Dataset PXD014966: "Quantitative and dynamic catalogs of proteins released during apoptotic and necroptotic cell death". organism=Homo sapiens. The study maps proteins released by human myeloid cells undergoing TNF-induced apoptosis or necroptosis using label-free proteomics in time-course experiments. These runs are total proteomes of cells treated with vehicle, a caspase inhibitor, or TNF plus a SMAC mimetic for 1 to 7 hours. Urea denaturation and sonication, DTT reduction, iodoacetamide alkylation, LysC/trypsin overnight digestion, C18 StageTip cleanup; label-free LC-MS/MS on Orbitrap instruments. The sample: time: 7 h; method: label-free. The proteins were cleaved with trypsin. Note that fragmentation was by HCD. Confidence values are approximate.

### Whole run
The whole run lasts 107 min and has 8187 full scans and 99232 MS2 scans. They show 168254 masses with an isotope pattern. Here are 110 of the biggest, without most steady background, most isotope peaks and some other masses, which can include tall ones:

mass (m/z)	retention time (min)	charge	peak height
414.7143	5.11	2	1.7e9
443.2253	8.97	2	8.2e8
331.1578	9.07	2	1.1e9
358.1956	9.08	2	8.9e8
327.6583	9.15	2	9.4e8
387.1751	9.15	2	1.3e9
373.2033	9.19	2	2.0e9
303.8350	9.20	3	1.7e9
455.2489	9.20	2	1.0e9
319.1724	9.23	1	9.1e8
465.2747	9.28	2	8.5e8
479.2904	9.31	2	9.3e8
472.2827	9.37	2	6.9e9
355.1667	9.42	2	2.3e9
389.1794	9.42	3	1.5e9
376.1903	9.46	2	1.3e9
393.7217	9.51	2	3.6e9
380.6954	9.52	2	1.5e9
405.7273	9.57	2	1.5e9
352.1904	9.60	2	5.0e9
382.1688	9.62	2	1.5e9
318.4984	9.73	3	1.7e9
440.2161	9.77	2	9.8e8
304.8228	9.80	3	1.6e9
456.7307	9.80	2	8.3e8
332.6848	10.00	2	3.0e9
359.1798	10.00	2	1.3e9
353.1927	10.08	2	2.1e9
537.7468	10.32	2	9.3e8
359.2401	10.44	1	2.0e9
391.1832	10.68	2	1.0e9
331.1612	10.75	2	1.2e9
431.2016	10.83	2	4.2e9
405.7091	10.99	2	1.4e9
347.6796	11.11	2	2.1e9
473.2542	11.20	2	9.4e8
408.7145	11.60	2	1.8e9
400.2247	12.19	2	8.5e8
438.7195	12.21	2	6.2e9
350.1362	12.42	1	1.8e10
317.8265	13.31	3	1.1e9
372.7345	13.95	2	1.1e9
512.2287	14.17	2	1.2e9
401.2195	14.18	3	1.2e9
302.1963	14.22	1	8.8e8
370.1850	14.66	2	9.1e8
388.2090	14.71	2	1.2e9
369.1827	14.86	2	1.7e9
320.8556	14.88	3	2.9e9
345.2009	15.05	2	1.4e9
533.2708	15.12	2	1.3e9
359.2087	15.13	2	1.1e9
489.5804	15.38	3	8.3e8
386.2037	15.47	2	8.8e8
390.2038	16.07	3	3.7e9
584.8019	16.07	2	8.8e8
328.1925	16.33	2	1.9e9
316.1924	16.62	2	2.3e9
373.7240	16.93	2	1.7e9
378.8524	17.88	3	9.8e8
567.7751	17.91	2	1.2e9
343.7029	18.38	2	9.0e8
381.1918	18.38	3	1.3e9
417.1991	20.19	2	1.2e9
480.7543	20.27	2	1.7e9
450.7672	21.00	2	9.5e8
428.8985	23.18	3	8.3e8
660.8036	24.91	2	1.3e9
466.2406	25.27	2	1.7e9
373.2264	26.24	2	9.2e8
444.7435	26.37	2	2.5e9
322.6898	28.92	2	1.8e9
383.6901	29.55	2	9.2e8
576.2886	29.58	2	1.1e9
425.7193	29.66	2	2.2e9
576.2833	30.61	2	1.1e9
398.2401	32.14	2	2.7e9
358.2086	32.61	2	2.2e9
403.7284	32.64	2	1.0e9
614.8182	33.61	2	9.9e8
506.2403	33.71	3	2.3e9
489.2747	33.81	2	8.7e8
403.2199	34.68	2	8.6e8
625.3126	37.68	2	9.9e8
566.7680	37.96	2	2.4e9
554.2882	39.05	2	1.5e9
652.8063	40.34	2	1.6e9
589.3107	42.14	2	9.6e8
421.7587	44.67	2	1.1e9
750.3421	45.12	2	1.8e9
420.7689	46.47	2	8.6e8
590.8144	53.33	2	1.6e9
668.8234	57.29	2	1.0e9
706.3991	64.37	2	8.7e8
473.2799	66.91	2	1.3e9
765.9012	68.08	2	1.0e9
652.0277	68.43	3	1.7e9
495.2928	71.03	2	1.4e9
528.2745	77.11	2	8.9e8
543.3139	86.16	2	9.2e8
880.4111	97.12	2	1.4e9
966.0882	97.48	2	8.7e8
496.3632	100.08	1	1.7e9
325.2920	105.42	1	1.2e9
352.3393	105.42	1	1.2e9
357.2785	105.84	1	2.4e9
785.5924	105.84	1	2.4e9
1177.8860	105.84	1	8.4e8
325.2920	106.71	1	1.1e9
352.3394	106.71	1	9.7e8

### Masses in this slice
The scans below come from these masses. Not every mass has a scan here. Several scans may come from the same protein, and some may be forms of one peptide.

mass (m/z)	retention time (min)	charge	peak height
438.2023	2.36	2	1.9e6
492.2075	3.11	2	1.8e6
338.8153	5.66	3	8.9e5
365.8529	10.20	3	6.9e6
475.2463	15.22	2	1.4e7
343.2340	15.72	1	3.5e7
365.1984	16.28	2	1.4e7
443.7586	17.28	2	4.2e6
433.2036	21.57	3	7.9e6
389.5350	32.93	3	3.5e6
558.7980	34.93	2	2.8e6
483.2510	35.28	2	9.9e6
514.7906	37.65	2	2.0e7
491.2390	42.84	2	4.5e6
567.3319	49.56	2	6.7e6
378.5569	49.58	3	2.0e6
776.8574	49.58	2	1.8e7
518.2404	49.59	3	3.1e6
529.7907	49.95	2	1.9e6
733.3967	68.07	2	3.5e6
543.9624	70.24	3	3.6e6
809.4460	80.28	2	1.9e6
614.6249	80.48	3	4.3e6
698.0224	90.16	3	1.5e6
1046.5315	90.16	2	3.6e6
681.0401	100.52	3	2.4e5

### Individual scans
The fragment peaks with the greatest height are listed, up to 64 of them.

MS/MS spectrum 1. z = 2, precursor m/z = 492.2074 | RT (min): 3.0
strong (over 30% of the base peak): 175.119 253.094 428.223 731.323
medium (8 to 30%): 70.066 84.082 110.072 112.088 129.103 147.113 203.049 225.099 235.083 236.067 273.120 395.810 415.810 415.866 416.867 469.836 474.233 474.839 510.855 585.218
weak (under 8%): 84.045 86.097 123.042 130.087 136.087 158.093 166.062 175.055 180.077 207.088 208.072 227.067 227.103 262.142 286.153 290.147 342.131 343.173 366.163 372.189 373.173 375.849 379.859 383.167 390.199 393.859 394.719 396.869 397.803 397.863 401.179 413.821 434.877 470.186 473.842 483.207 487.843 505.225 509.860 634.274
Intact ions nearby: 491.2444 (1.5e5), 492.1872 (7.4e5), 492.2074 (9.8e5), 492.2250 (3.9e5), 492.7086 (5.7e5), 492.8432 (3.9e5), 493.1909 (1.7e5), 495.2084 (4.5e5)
Shortlist:
1) DHPEDQDK (confidence 0.99)
Source protein: Dedicator of cytokinesis protein 2 (DOCK2, Q92608)
Matched peaks:
b_2+	253.094
y_6+	731.323
a_2+	225.099
immonium K-NH3	84.082
immonium P	70.066
y_1-H2O+	129.103
immonium H	110.072
y_1+	147.113
b_2-H2O+	235.083
PEDQD internal	585.218
y_4+	505.225
y_1-NH3+	130.087
precursor-H2O++	483.207
PED internal	342.131
y_3-NH3+	373.173
y_6++	366.163
y_3+	390.199
y_3-H2O+	372.189
y_2+	262.142
PEDQ internal	470.186
y_5+	634.274
immonium E-H2O	84.045

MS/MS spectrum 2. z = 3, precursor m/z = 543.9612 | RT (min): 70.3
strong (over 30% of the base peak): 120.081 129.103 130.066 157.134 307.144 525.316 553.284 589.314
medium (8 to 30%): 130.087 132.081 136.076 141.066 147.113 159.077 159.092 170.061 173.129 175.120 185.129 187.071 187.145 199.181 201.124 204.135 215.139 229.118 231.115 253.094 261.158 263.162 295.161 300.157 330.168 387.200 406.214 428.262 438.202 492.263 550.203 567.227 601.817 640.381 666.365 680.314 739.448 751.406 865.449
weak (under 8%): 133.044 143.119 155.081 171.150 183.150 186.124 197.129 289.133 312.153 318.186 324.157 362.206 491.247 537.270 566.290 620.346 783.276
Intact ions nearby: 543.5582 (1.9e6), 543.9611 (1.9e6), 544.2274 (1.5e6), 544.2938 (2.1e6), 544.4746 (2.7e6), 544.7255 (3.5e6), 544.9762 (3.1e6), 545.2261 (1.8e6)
Shortlist:
1) ADIKPPENVLFVC[Carbamidomethyl]K (confidence 0.99)
Source protein: Peptidyl-prolyl cis-trans isomerase-like 4 (PPIL4, Q8WUA2)
Matched peaks:
immonium F	120.081
y_1-H2O+	129.103
y_2+	307.144
y_4+	553.284
y_5+	666.365
y_10++	601.817
y_1+	147.113
b_8+	865.449
y_1-NH3+	130.087
y_3+	406.214
PPEN internal	438.202
b_2+	187.071
a_2+	159.077
b_3+	300.157
b_7+	751.406
PPE internal	324.157
y_2-H2O+	289.133
immonium C(cam)	133.044
PPENV internal	537.270

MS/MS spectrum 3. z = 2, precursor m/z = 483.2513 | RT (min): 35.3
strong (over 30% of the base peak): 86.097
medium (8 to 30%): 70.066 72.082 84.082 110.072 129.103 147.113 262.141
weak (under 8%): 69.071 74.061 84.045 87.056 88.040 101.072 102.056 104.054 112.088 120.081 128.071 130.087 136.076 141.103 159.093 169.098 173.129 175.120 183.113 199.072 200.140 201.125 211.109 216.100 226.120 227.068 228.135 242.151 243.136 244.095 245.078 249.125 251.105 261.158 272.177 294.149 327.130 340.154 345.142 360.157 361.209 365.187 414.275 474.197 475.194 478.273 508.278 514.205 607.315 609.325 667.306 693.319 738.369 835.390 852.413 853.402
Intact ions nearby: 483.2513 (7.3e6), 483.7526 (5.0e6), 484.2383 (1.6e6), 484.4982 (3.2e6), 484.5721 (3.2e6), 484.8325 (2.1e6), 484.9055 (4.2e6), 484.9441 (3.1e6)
Shortlist:
1) INETFVDK (confidence 0.99)
Source protein: Peptidyl-prolyl cis-trans isomerase-like 4 (PPIL4, Q8WUA2)
Matched peaks:
immonium L/I	86.097
y_1-H2O+	129.103
y_1+	147.113
immonium K-NH3	84.082
immonium V	72.082
y_2+	262.141
y_7+	852.413
immonium F	120.081
b_2+	228.135
y_3+	361.209
y_4+	508.278
immonium E-H2O	84.045
immonium E	102.056
y_6+	738.369
y_1-NH3+	130.087
y_5+	609.325
b_2-NH3+	211.109
a_2+	200.140
NE internal	244.095
immonium N	87.056
y_7-NH3+	835.390
NET-H2O internal	327.130
immonium D	88.040
NET internal	345.142
immonium T	74.061
TF internal	249.125
b_3-NH3+	340.154
NE-CO internal	216.100

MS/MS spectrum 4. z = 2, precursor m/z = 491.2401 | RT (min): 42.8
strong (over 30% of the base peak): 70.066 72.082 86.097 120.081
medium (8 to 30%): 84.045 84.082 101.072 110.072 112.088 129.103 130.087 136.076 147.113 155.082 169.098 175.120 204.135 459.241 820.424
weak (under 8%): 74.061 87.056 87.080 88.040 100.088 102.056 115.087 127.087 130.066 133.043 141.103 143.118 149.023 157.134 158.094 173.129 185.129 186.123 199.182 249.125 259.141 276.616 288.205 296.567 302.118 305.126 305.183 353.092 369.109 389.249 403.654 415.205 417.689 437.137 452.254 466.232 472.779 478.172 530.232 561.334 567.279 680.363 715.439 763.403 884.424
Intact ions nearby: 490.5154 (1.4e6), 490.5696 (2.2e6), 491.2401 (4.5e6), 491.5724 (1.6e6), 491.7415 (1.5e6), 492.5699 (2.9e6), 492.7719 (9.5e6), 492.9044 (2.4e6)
Shortlist:
1) PGM[Oxidation]LDFTGK (confidence 0.99)
Source protein: Acyl-CoA-binding protein (DBI, P07108)
Matched peaks:
immonium P	70.066
immonium L/I	86.097
immonium F	120.081
immonium K-NH3	84.082
y_1-H2O+	129.103
y_1+	147.113
b_2+	155.082
precursor-CH4SO++	459.241
y_2+	204.135
y_1-NH3+	130.087
y_8-CH4SO+	820.424
b_3+	302.118
immonium T	74.061
y_3+	305.183
y_4+	452.254
a_2+	127.087
FT internal	249.125
y_8+	884.424
y_6+	680.363
y_5+	567.279
immonium D	88.040
y_2-H2O+	186.123
b_5+	530.232
b_5-CH4SO+	466.232
y_7-CH4SO+	763.403
b_4+	415.205

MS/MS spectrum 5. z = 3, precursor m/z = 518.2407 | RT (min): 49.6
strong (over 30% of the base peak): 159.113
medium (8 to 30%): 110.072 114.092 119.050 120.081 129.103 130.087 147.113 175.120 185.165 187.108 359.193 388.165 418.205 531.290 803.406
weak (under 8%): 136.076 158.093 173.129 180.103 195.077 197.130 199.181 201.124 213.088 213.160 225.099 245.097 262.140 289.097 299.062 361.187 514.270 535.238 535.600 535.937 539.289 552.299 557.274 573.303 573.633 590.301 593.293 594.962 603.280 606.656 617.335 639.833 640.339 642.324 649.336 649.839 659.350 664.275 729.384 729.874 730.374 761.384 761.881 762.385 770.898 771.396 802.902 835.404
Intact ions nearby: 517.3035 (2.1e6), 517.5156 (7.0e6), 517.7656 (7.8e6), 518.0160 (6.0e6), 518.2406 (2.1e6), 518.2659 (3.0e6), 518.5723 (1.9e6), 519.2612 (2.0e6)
Shortlist:
1) C[Carbamidomethyl]QVFEETQIGGER (confidence 0.99)
Source protein: T-complex protein 1 subunit eta (CCT7, Q99832)
Matched peaks:
y_4+	418.205
y_5+	531.290
immonium F	120.081
b_3+	388.165
y_1+	175.120
b_2+	289.097
b_4+	535.238
b_5+	664.275
y_1-NH3+	158.093
y_3+	361.187
y_5-NH3+	514.270
y_6-NH3+	642.324
y_6+	659.350

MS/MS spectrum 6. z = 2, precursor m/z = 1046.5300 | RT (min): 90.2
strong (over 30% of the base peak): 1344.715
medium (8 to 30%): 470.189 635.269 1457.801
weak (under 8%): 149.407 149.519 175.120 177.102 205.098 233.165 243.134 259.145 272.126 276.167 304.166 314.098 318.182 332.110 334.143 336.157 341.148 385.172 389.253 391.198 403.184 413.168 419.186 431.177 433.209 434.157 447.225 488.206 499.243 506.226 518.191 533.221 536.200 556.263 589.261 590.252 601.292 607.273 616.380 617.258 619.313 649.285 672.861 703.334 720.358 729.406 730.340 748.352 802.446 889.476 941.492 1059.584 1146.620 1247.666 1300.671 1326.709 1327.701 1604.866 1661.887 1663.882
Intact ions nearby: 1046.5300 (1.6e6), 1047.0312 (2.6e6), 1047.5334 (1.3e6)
Shortlist:
1) ESDVGFIPTSGLSGENLITR (confidence 0.99)
Source protein: HBS1-like protein (HBS1L, Q9Y450)
Matched peaks:
y_13+	1344.715
b_6+	635.269
y_14+	1457.801
b_5-H2O+	470.189
b_6-H2O+	617.258
y_8+	889.476
b_3+	332.110
y_10+	1059.584
y_13++	672.861
b_5+	488.206
b_7+	748.352
y_13-NH3+	1327.701
y_16+	1661.887
y_11+	1146.620
y_13-H2O+	1326.709
b_7-H2O+	730.340
VGF internal	304.166
b_4-H2O+	413.168
y_3+	389.253
y_5+	616.380
b_3-H2O+	314.098
a_6+	607.273
y_12+	1247.666
y_7+	802.446
GF internal	205.098
y_1+	175.120
GFI internal	318.182
y_2+	276.167
a_4+	403.184
a_7+	720.358
y_14++	729.406
y_15+	1604.866
b_4+	431.177
y_2-NH3+	259.145
GF-CO internal	177.102
DVG internal	272.126

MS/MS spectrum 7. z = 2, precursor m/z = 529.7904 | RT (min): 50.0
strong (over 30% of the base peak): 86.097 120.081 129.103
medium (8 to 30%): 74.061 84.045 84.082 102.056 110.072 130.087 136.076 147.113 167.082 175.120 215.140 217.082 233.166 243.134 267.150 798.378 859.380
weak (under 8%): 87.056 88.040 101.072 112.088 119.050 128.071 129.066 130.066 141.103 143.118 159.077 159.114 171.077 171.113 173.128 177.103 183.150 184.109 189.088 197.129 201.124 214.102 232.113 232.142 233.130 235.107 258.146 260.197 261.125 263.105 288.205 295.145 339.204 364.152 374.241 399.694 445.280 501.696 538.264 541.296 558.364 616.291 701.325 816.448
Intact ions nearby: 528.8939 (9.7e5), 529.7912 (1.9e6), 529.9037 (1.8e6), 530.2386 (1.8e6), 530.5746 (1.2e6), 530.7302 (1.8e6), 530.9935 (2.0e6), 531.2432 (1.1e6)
Shortlist:
1) LEEELANLK (confidence 0.99)
Source protein: Golgin subfamily B member 1 (GOLGB1, Q14789)
Matched peaks:
immonium L/I	86.097
y_1-H2O+	129.103
a_2+	215.140
immonium K-NH3	84.082
immonium E	102.056
y_1+	147.113
immonium E-H2O	84.045
b_2+	243.134
y_1-NH3+	130.087
y_7+	816.448
y_4+	445.280
immonium N	87.056
y_3+	374.241
y_2+	260.197
y_5+	558.364

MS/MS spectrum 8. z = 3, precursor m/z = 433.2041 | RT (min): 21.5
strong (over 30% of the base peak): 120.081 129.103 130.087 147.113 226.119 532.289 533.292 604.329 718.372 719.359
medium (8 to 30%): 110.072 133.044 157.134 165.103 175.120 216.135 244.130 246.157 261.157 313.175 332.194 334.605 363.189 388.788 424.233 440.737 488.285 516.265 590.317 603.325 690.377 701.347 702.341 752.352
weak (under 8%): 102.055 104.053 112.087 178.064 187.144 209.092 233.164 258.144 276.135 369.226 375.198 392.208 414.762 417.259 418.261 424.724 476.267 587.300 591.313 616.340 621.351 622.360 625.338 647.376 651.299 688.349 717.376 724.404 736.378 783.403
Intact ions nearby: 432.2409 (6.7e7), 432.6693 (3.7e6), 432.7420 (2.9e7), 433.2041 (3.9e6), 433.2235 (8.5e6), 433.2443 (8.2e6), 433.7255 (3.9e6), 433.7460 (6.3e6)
Shortlist:
1) C[Carbamidomethyl]QEPSAHLEAR (confidence 0.90)
Source protein: Apolipoprotein B receptor (APOBR, Q0VD83)
Matched peaks:
immonium H	110.072
y_8++	440.737
y_4+	488.285
y_1+	175.120
y_2+	246.157
a_1+	133.044
y_5++	313.175
y_5+	625.338
y_3+	375.198
y_7++	392.208
immonium R-NH3	112.087
immonium E	102.055

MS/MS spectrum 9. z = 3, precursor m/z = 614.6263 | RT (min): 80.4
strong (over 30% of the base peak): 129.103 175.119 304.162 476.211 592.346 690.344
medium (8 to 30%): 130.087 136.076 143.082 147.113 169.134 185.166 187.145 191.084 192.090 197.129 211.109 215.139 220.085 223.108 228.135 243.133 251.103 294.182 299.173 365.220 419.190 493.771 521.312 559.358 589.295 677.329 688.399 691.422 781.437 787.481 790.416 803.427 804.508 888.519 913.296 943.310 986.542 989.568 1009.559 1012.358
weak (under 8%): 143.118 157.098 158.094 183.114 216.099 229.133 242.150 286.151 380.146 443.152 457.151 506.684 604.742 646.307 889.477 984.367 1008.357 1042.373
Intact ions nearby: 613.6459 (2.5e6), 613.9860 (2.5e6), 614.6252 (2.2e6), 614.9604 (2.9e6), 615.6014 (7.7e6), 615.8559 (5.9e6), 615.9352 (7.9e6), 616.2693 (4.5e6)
Shortlist:
1) VQGGALEDSQLVAGVAFK with an iron(III) ion in place of three protons (+52.911 Da) (unlocalised) (confidence 0.40)
Source protein: T-complex protein 1 subunit eta (CCT7, Q99832), if the peptide is right
Matched peaks:
y_6+	592.346
y_1-H2O+	129.103
b_2+	228.135
y_7+	691.422
y_1+	147.113
y_5+	521.312
y_2+	294.182
y_3+	365.220
y_8+	804.508
y_8-NH3+	787.481
y_1-NH3+	130.087
GGAL internal	299.173
b_2-NH3+	211.109
GAL internal	242.150
y_3++	183.114

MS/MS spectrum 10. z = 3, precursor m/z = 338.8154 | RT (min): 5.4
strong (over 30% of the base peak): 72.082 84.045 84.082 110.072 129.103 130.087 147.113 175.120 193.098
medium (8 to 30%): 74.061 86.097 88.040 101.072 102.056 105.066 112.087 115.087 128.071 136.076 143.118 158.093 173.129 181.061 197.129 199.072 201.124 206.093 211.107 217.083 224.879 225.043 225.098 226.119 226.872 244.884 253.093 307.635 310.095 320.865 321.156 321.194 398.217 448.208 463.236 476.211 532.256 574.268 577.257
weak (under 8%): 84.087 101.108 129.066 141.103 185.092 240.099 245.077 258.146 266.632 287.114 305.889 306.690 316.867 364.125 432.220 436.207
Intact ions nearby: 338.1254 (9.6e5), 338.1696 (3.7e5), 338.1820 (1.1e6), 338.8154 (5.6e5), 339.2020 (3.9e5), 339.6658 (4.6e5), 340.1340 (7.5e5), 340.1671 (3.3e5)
Shortlist:
1) TEDHPC[Carbamidomethyl]QK (confidence 0.80)
Source protein: DNA-directed RNA polymerase II subunit RPB9 (POLR2I, P36954), if the peptide is right
Matched peaks:
immonium K-NH3	84.082
y_1-H2O+	129.103
y_1+	147.113
immonium E-H2O	84.045
y_1-NH3+	130.087
immonium H	110.072
y_1++	74.061
immonium E	102.056
y_4+	532.256
immonium D	88.040
immonium Q	101.072
y_2-NH3+	258.146
y_4++	266.632
immonium K	101.108

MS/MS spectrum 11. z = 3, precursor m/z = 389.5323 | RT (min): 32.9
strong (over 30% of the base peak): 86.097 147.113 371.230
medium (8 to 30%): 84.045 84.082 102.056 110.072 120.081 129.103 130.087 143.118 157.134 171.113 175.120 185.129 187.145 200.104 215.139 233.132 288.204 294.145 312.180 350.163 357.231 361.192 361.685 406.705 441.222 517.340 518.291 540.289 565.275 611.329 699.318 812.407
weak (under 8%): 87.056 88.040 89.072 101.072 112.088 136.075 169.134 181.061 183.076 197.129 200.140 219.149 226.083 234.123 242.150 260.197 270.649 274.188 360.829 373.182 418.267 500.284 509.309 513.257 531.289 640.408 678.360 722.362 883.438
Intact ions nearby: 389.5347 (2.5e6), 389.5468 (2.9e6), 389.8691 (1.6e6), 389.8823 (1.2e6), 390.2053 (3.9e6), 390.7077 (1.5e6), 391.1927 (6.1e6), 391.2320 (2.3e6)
Shortlist:
1) ENLAQAVEHR (confidence 0.90)
Source protein: Golgin subfamily B member 1 (GOLGB1, Q14789)
Matched peaks:
immonium L/I	86.097
y_1+	175.120
immonium E-H2O	84.045
y_5+	611.329
y_6-NH3++	361.685
y_2+	312.180
a_1+	102.056
y_6-H2O++	361.192
y_3+	441.222
y_4+	540.289
immonium H	110.072
b_2-H2O+	226.083
immonium Q	101.072
immonium N	87.056
immonium R-NH3	112.088
y_4++	270.649
y_6-NH3+	722.362

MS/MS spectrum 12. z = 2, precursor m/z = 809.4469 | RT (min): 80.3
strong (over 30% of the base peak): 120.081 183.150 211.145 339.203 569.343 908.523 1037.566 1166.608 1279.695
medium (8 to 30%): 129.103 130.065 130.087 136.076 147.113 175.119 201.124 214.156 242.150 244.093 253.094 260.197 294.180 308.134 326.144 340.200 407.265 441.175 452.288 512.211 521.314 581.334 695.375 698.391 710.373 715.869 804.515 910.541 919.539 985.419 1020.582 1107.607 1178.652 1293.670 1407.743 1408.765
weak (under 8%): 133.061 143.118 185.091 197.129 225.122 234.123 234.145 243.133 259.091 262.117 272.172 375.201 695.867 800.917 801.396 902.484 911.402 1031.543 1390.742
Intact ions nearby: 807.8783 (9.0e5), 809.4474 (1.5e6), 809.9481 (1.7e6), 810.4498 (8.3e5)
Shortlist:
1) PLQLEEPLEPSPLR (confidence 0.99)
Source protein: Apolipoprotein B receptor (APOBR, Q0VD83)
Matched peaks:
y_8+	908.523
b_3+	339.203
y_5+	569.343
a_2+	183.150
y_9+	1037.566
y_10+	1166.608
b_2+	211.145
y_11+	1279.695
y_1+	175.119
LQ internal	242.150
b_4+	452.288
b_5+	581.334
b_6+	710.373
LQ-CO internal	214.156
y_12+	1407.743
y_12-H2O++	695.375
y_6+	698.391
b_9-H2O+	1031.543
LE-H2O internal	225.122
LE internal	243.133
y_12-NH3++	695.867
EE internal	259.091
PS internal	185.091

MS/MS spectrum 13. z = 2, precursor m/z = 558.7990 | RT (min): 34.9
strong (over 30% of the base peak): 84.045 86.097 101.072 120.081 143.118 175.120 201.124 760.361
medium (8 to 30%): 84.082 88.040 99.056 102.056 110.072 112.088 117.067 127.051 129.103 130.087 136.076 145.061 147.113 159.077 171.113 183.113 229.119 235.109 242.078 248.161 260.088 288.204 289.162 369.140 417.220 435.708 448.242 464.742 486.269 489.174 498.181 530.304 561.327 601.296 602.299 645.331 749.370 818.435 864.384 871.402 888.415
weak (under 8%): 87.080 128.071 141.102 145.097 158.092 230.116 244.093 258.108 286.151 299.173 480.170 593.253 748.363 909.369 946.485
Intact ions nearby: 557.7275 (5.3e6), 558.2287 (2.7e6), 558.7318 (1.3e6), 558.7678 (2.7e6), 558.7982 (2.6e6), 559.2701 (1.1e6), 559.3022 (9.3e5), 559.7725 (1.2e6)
Shortlist:
1) GLQEQIAETK (confidence 0.99)
Source protein: GRIP and coiled-coil domain-containing protein 1 (GCC1, Q96CN9)
Matched peaks:
immonium L/I	86.097
immonium Q	101.072
a_2+	143.118
immonium E-H2O	84.045
immonium K-NH3	84.082
y_1-H2O+	129.103
y_1+	147.113
y_2+	248.161
y_4+	448.242
y_8-H2O++	464.742
b_2+	171.113
immonium E	102.056
y_7+	818.435
y_1-NH3+	130.087
y_5+	561.327
y_8+	946.485
b_3+	299.173
Likely co-fragmented peptide: DLQDDIQNR (2+, m/z 558.77): y_1+ 175.120, b_2+ 229.119, y_2+ 289.162, y_3+ 417.220, y_4+ 530.304, y_5+ 645.331, y_6+ 760.361, y_7+ 888.415

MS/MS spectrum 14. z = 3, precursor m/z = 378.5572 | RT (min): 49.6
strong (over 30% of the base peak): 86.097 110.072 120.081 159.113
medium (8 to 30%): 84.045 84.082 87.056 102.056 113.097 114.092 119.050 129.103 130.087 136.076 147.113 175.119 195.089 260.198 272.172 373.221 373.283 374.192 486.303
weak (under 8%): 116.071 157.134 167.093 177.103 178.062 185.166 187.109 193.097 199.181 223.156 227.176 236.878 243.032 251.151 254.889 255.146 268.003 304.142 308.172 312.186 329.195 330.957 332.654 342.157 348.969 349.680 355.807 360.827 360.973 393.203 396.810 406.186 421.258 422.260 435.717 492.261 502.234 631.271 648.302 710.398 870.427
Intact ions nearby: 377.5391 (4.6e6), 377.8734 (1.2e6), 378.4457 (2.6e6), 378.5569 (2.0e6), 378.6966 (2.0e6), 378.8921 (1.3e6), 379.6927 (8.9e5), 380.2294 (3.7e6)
Shortlist:
1) KFENEIILK (confidence 0.98)
Source protein: Dedicator of cytokinesis protein 2 (DOCK2, Q92608)
Matched peaks:
immonium L/I	86.097
immonium F	120.081
y_1+	147.113
immonium K-NH3	84.082
y_1-H2O+	129.103
y_2+	260.198
immonium E	102.056
y_1-NH3+	130.087
immonium E-H2O	84.045
y_3+	373.283
immonium N	87.056
b_5+	648.302
b_4-NH3+	502.234
b_5-NH3+	631.271
Likely co-fragmented peptide: SVFGHIC[Carbamidomethyl]SHLTPR (4+, m/z 378.45): y_1+ 175.119, b_2+ 187.109, y_2+ 272.172, y_3+ 373.221, y_4+ 486.303, y_6+ 710.398, y_7+ 870.427

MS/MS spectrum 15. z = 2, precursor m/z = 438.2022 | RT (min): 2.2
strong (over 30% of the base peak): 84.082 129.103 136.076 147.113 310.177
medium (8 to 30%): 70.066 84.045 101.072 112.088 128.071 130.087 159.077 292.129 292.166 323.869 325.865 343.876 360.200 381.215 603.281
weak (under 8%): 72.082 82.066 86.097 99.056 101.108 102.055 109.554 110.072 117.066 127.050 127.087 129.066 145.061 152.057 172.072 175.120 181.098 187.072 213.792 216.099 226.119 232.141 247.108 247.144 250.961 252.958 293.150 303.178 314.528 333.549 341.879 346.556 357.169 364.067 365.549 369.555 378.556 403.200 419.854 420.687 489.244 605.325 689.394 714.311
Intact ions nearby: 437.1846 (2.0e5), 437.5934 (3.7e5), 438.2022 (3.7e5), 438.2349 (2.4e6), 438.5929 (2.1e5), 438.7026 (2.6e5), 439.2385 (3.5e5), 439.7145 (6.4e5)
Shortlist:
1) GSQNEGAGR (confidence 0.90)
Source protein: Apolipoprotein B receptor (APOBR, Q0VD83)
Matched peaks:
immonium Q	101.072
y_4+	360.200
immonium R-NH3	112.088
y_6+	603.281
immonium E-H2O	84.045
y_7-H2O++	357.169
y_1+	175.120
y_2+	232.141
y_5+	489.244
b_2+	145.061
y_3+	303.178
immonium E	102.055
b_2-H2O+	127.050
a_2+	117.066
y_7-NH3+	714.311

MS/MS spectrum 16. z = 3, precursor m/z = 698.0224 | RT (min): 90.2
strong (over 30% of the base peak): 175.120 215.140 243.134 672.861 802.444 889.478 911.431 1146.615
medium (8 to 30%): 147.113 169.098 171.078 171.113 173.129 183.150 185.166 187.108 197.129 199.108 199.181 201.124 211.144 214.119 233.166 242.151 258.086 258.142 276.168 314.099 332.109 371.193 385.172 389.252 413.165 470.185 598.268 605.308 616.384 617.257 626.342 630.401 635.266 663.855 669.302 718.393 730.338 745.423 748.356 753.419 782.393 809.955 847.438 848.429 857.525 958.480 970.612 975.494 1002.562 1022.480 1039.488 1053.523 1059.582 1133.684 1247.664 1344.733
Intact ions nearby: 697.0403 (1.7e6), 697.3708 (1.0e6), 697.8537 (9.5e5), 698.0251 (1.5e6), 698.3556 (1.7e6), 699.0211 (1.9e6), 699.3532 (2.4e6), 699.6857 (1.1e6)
Same neutral mass as scan 6, at another charge and at about the same time. The peaks in common include that scan's y_3+, y_5+, y_7+, y_8+, y_10+, y_11+, y_12+ and y_13++.
Shortlist:
1) ESDVGFIPTSGLSGENLITR (confidence 0.99)
Source protein: HBS1-like protein (HBS1L, Q9Y450)
Matched peaks:
y_8+	889.478
y_7+	802.444
y_13++	672.861
y_1+	175.120
IT internal	215.140
y_11+	1146.615
GL internal	171.113
y_10+	1059.582
b_5-H2O+	470.185
y_2+	276.168
PT internal	199.108
LS internal	201.124
y_5+	616.384
b_7+	748.356
y_3+	389.252
b_6-H2O+	617.257
b_6+	635.266
IT-H2O internal	197.129
y_9+	1002.562
y_6+	745.423
LS-CO internal	173.129
y_12+	1247.664
b_3-H2O+	314.099
b_3+	332.109
IP-CO internal	183.150
y_13-H2O++	663.855
IP internal	211.144
b_4-H2O+	413.165
b_7-H2O+	730.338

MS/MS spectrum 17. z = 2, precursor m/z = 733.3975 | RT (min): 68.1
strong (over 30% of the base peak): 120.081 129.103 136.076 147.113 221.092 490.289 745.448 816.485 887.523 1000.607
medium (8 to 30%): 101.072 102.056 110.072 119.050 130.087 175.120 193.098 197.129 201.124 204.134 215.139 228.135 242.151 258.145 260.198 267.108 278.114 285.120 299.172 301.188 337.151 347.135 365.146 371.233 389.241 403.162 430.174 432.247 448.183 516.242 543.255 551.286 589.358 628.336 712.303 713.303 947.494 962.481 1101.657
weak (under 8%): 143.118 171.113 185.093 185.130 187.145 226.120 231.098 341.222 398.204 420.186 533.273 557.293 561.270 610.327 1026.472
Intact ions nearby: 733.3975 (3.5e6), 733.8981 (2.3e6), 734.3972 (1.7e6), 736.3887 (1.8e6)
Shortlist:
1) YGGSTIAAGVVTEIK (confidence 0.99)
Source protein: HBS1-like protein (HBS1L, Q9Y450)
Matched peaks:
y_9+	887.523
immonium Y	136.076
y_8+	816.485
y_7+	745.448
y_1-H2O+	129.103
y_1+	147.113
y_4+	490.289
b_2+	221.092
y_10+	1000.607
b_3+	278.114
y_1-NH3+	130.087
y_2+	260.198
y_5+	589.358
b_5-H2O+	448.183
AGV internal	228.135
y_11+	1101.657
TI internal	215.139
immonium E	102.056
b_4-H2O+	347.135
y_3+	389.241
a_2+	193.098
TI-H2O internal	197.129
b_4+	365.146
VT internal	201.124
AAGV internal	299.172
a_4+	337.151
y_3-H2O+	371.233
IA internal	185.130
b_6-H2O+	561.270
TE internal	231.098
TI-CO internal	187.145

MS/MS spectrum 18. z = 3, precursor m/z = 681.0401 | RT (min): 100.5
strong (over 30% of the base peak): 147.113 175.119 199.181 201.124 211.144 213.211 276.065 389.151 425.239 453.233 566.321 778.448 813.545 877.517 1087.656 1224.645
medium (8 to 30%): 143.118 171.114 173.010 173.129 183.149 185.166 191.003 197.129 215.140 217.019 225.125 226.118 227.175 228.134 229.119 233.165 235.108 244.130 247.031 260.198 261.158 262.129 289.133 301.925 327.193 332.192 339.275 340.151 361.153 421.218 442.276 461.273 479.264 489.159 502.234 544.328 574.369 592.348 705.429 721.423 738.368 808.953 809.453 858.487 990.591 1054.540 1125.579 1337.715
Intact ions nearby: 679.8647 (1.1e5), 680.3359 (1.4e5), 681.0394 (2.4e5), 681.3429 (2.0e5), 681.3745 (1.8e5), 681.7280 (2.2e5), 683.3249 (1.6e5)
Shortlist:
1) [Gln->pyro-Glu]-QLDLLC[Carbamidomethyl]DIPLVGFINSLK (confidence 0.99)
Source protein: U3 small nucleolar RNA-interacting protein 2 (RRP9, O43818)
Matched peaks:
y_7+	778.448
y_10+	1087.656
LC[Carbamidomethyl]D internal	389.151
b_4+	453.233
y_8+	877.517
a_4+	425.239
b_5+	566.321
y_1+	147.113
y_10++	544.328
y_4+	461.273
b_2+	225.125
y_6+	721.423
b_3+	340.151
a_2+	197.129
y_9+	990.591
y_2+	260.198
DLLC[Carbamidomethyl] internal	502.234

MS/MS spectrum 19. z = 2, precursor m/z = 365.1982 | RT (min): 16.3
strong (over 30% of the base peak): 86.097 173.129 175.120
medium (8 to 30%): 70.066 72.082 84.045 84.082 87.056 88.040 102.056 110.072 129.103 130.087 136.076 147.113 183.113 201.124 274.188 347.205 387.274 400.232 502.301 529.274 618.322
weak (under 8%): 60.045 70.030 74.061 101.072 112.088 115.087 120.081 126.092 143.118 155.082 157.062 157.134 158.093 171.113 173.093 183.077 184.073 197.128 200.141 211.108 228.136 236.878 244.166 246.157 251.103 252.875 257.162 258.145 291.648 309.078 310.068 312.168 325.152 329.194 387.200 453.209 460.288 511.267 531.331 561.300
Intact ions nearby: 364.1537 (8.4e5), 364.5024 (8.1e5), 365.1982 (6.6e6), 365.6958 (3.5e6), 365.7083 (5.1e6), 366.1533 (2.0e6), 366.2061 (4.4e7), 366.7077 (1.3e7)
Shortlist:
1) SLEAGPR (confidence 0.85)
Source protein: Apolipoprotein B receptor (APOBR, Q0VD83)
Matched peaks:
immonium L/I	86.097
a_2+	173.129
y_1+	175.120
immonium P	70.066
y_5+	529.274
b_2-H2O+	183.113
b_2+	201.124
y_4+	400.232
immonium E-H2O	84.045
immonium E	102.056
GP internal	155.082
y_3+	329.194
immonium R-NH3	112.088
a_1+	60.045
y_1-NH3+	158.093
y_5-H2O+	511.267
y_3-NH3+	312.168

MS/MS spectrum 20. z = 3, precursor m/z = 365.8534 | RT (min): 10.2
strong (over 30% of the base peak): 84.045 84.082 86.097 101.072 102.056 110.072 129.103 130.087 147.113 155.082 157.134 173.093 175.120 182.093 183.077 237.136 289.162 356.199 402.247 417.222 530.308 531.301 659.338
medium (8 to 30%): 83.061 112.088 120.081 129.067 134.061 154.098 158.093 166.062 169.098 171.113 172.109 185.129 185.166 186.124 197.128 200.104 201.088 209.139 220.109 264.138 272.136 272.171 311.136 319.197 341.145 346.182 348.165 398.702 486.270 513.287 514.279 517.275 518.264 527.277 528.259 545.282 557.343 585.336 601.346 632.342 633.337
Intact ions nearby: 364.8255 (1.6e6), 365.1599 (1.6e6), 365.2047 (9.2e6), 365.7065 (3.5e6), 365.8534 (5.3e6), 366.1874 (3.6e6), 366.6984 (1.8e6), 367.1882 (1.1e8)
Shortlist:
1) AEVHPAGDTAK (confidence 0.98)
Source protein: Golgin subfamily B member 1 (GOLGB1, Q14789)
Matched peaks:
immonium H	110.072
y_1-H2O+	129.103
immonium K-NH3	84.082
y_7+	659.338
y_1+	147.113
immonium E-H2O	84.045
y_1-NH3+	130.087
immonium E	102.056
a_2+	173.093
b_2-H2O+	183.077
y_3+	319.197
y_8++	398.702
b_2+	201.088

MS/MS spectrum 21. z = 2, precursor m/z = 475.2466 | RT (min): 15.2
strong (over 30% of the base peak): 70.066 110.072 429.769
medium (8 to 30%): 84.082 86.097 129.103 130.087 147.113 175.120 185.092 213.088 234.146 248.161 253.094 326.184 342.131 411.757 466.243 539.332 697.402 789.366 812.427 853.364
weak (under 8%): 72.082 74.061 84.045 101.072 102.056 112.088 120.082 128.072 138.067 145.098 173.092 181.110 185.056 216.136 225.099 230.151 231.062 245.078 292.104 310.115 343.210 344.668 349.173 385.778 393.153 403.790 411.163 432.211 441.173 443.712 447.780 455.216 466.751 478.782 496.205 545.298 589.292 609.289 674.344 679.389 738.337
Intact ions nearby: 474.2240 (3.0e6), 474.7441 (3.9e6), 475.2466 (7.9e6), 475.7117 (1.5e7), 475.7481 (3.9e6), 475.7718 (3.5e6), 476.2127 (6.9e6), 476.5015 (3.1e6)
Shortlist:
1) HDGTPVPAR (confidence 0.99)
Source protein: Apolipoprotein B receptor (APOBR, Q0VD83)
Matched peaks:
immonium H	110.072
immonium P	70.066
b_2+	253.094
y_7+	697.402
y_5+	539.332
y_1+	175.120
y_8+	812.427
precursor-H2O++	466.243
y_3-NH3+	326.184
b_4-H2O+	393.153
b_4+	411.163
y_3+	343.210
immonium V	72.082
immonium T	74.061
a_2+	225.099
immonium R-NH3	112.088
b_3-H2O+	292.104
y_7-H2O+	679.389
b_3+	310.115

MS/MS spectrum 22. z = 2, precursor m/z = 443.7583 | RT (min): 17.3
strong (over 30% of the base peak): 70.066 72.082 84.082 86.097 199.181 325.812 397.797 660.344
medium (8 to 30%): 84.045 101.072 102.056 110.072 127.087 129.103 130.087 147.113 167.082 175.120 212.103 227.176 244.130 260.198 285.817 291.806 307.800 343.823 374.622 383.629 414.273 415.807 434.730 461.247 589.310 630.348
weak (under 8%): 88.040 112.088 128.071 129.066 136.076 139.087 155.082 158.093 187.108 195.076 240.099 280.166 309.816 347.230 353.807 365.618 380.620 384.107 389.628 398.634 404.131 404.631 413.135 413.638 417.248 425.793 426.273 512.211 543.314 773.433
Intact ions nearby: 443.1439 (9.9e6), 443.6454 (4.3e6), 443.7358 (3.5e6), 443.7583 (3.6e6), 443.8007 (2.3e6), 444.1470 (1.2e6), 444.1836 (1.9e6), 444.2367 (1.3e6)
Shortlist:
1) ILAQQTGR (confidence 0.99)
Source protein: sn-1-specific diacylglycerol lipase ABHD11 (ABHD11, Q8NFV4)
Matched peaks:
immonium L/I	86.097
a_2+	199.181
y_6+	660.344
immonium Q-NH3	84.045
y_1+	175.120
b_2+	227.176
immonium Q	101.072
y_5+	589.310
y_4+	461.247
y_7+	773.433
immonium R-NH3	112.088
y_1-NH3+	158.093
b_4+	426.273

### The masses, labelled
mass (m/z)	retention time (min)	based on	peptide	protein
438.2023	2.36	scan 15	GSQNEGAGR	APOBR
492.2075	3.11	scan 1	DHPEDQDK	DOCK2
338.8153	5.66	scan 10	TEDHPC[Carbamidomethyl]QK (uncertain)	POLR2I, if the peptide is right
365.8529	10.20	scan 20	AEVHPAGDTAK	GOLGB1
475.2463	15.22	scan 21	HDGTPVPAR	APOBR
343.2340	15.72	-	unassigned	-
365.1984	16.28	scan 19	SLEAGPR	APOBR
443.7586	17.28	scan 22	ILAQQTGR	ABHD11
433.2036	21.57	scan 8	C[Carbamidomethyl]QEPSAHLEAR	APOBR
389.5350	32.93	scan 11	ENLAQAVEHR	GOLGB1
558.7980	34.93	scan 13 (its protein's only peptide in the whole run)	GLQEQIAETK	GCC1 (rests on one peptide)
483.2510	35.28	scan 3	INETFVDK	PPIL4
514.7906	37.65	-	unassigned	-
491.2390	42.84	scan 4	PGM[Oxidation]LDFTGK	DBI
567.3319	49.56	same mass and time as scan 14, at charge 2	KFENEIILK	DOCK2
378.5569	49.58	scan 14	KFENEIILK	DOCK2
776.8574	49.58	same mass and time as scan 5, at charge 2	C[Carbamidomethyl]QVFEETQIGGER	CCT7
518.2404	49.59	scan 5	C[Carbamidomethyl]QVFEETQIGGER	CCT7
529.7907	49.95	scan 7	LEEELANLK	GOLGB1
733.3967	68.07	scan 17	YGGSTIAAGVVTEIK	HBS1L
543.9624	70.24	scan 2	ADIKPPENVLFVC[Carbamidomethyl]K	PPIL4
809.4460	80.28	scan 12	PLQLEEPLEPSPLR	APOBR
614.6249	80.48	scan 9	VQGGALEDSQLVAGVAFK with an iron(III) ion in place of three protons (+52.911 Da); the site is not settled (only a guess)	CCT7, if the peptide is right
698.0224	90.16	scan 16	ESDVGFIPTSGLSGENLITR	HBS1L
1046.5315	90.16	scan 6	ESDVGFIPTSGLSGENLITR	HBS1L
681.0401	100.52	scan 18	[Gln->pyro-Glu]-QLDLLC[Carbamidomethyl]DIPLVGFINSLK	RRP9

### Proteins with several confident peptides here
- Scans 1 and 14: 2 peptides of Dedicator of cytokinesis protein 2 (DOCK2, Q92608). These scans cover residues 1127-1135 and 1558-1565 of its 1830 residues.
- Scans 2 and 3: 2 peptides of Peptidyl-prolyl cis-trans isomerase-like 4 (PPIL4, Q8WUA2). These scans cover residues 139-146 and 233-246 of its 492 residues.
- Scans 6, 16 and 17: 2 peptides of HBS1-like protein (HBS1L, Q9Y450). These scans cover residues 436-455 and 669-683 of its 684 residues.
- Scans 7, 11 and 20: 3 peptides of Golgin subfamily B member 1 (GOLGB1, Q14789). These scans cover residues 1012-1020, 1701-1711 and 2061-2070 of its 3259 residues.
- Scans 8, 12, 15, 19 and 21: 5 peptides of Apolipoprotein B receptor (APOBR, Q0VD83). These scans cover residues 72-80, 129-139, 601-607 and 1046-1068 of its 1097 residues.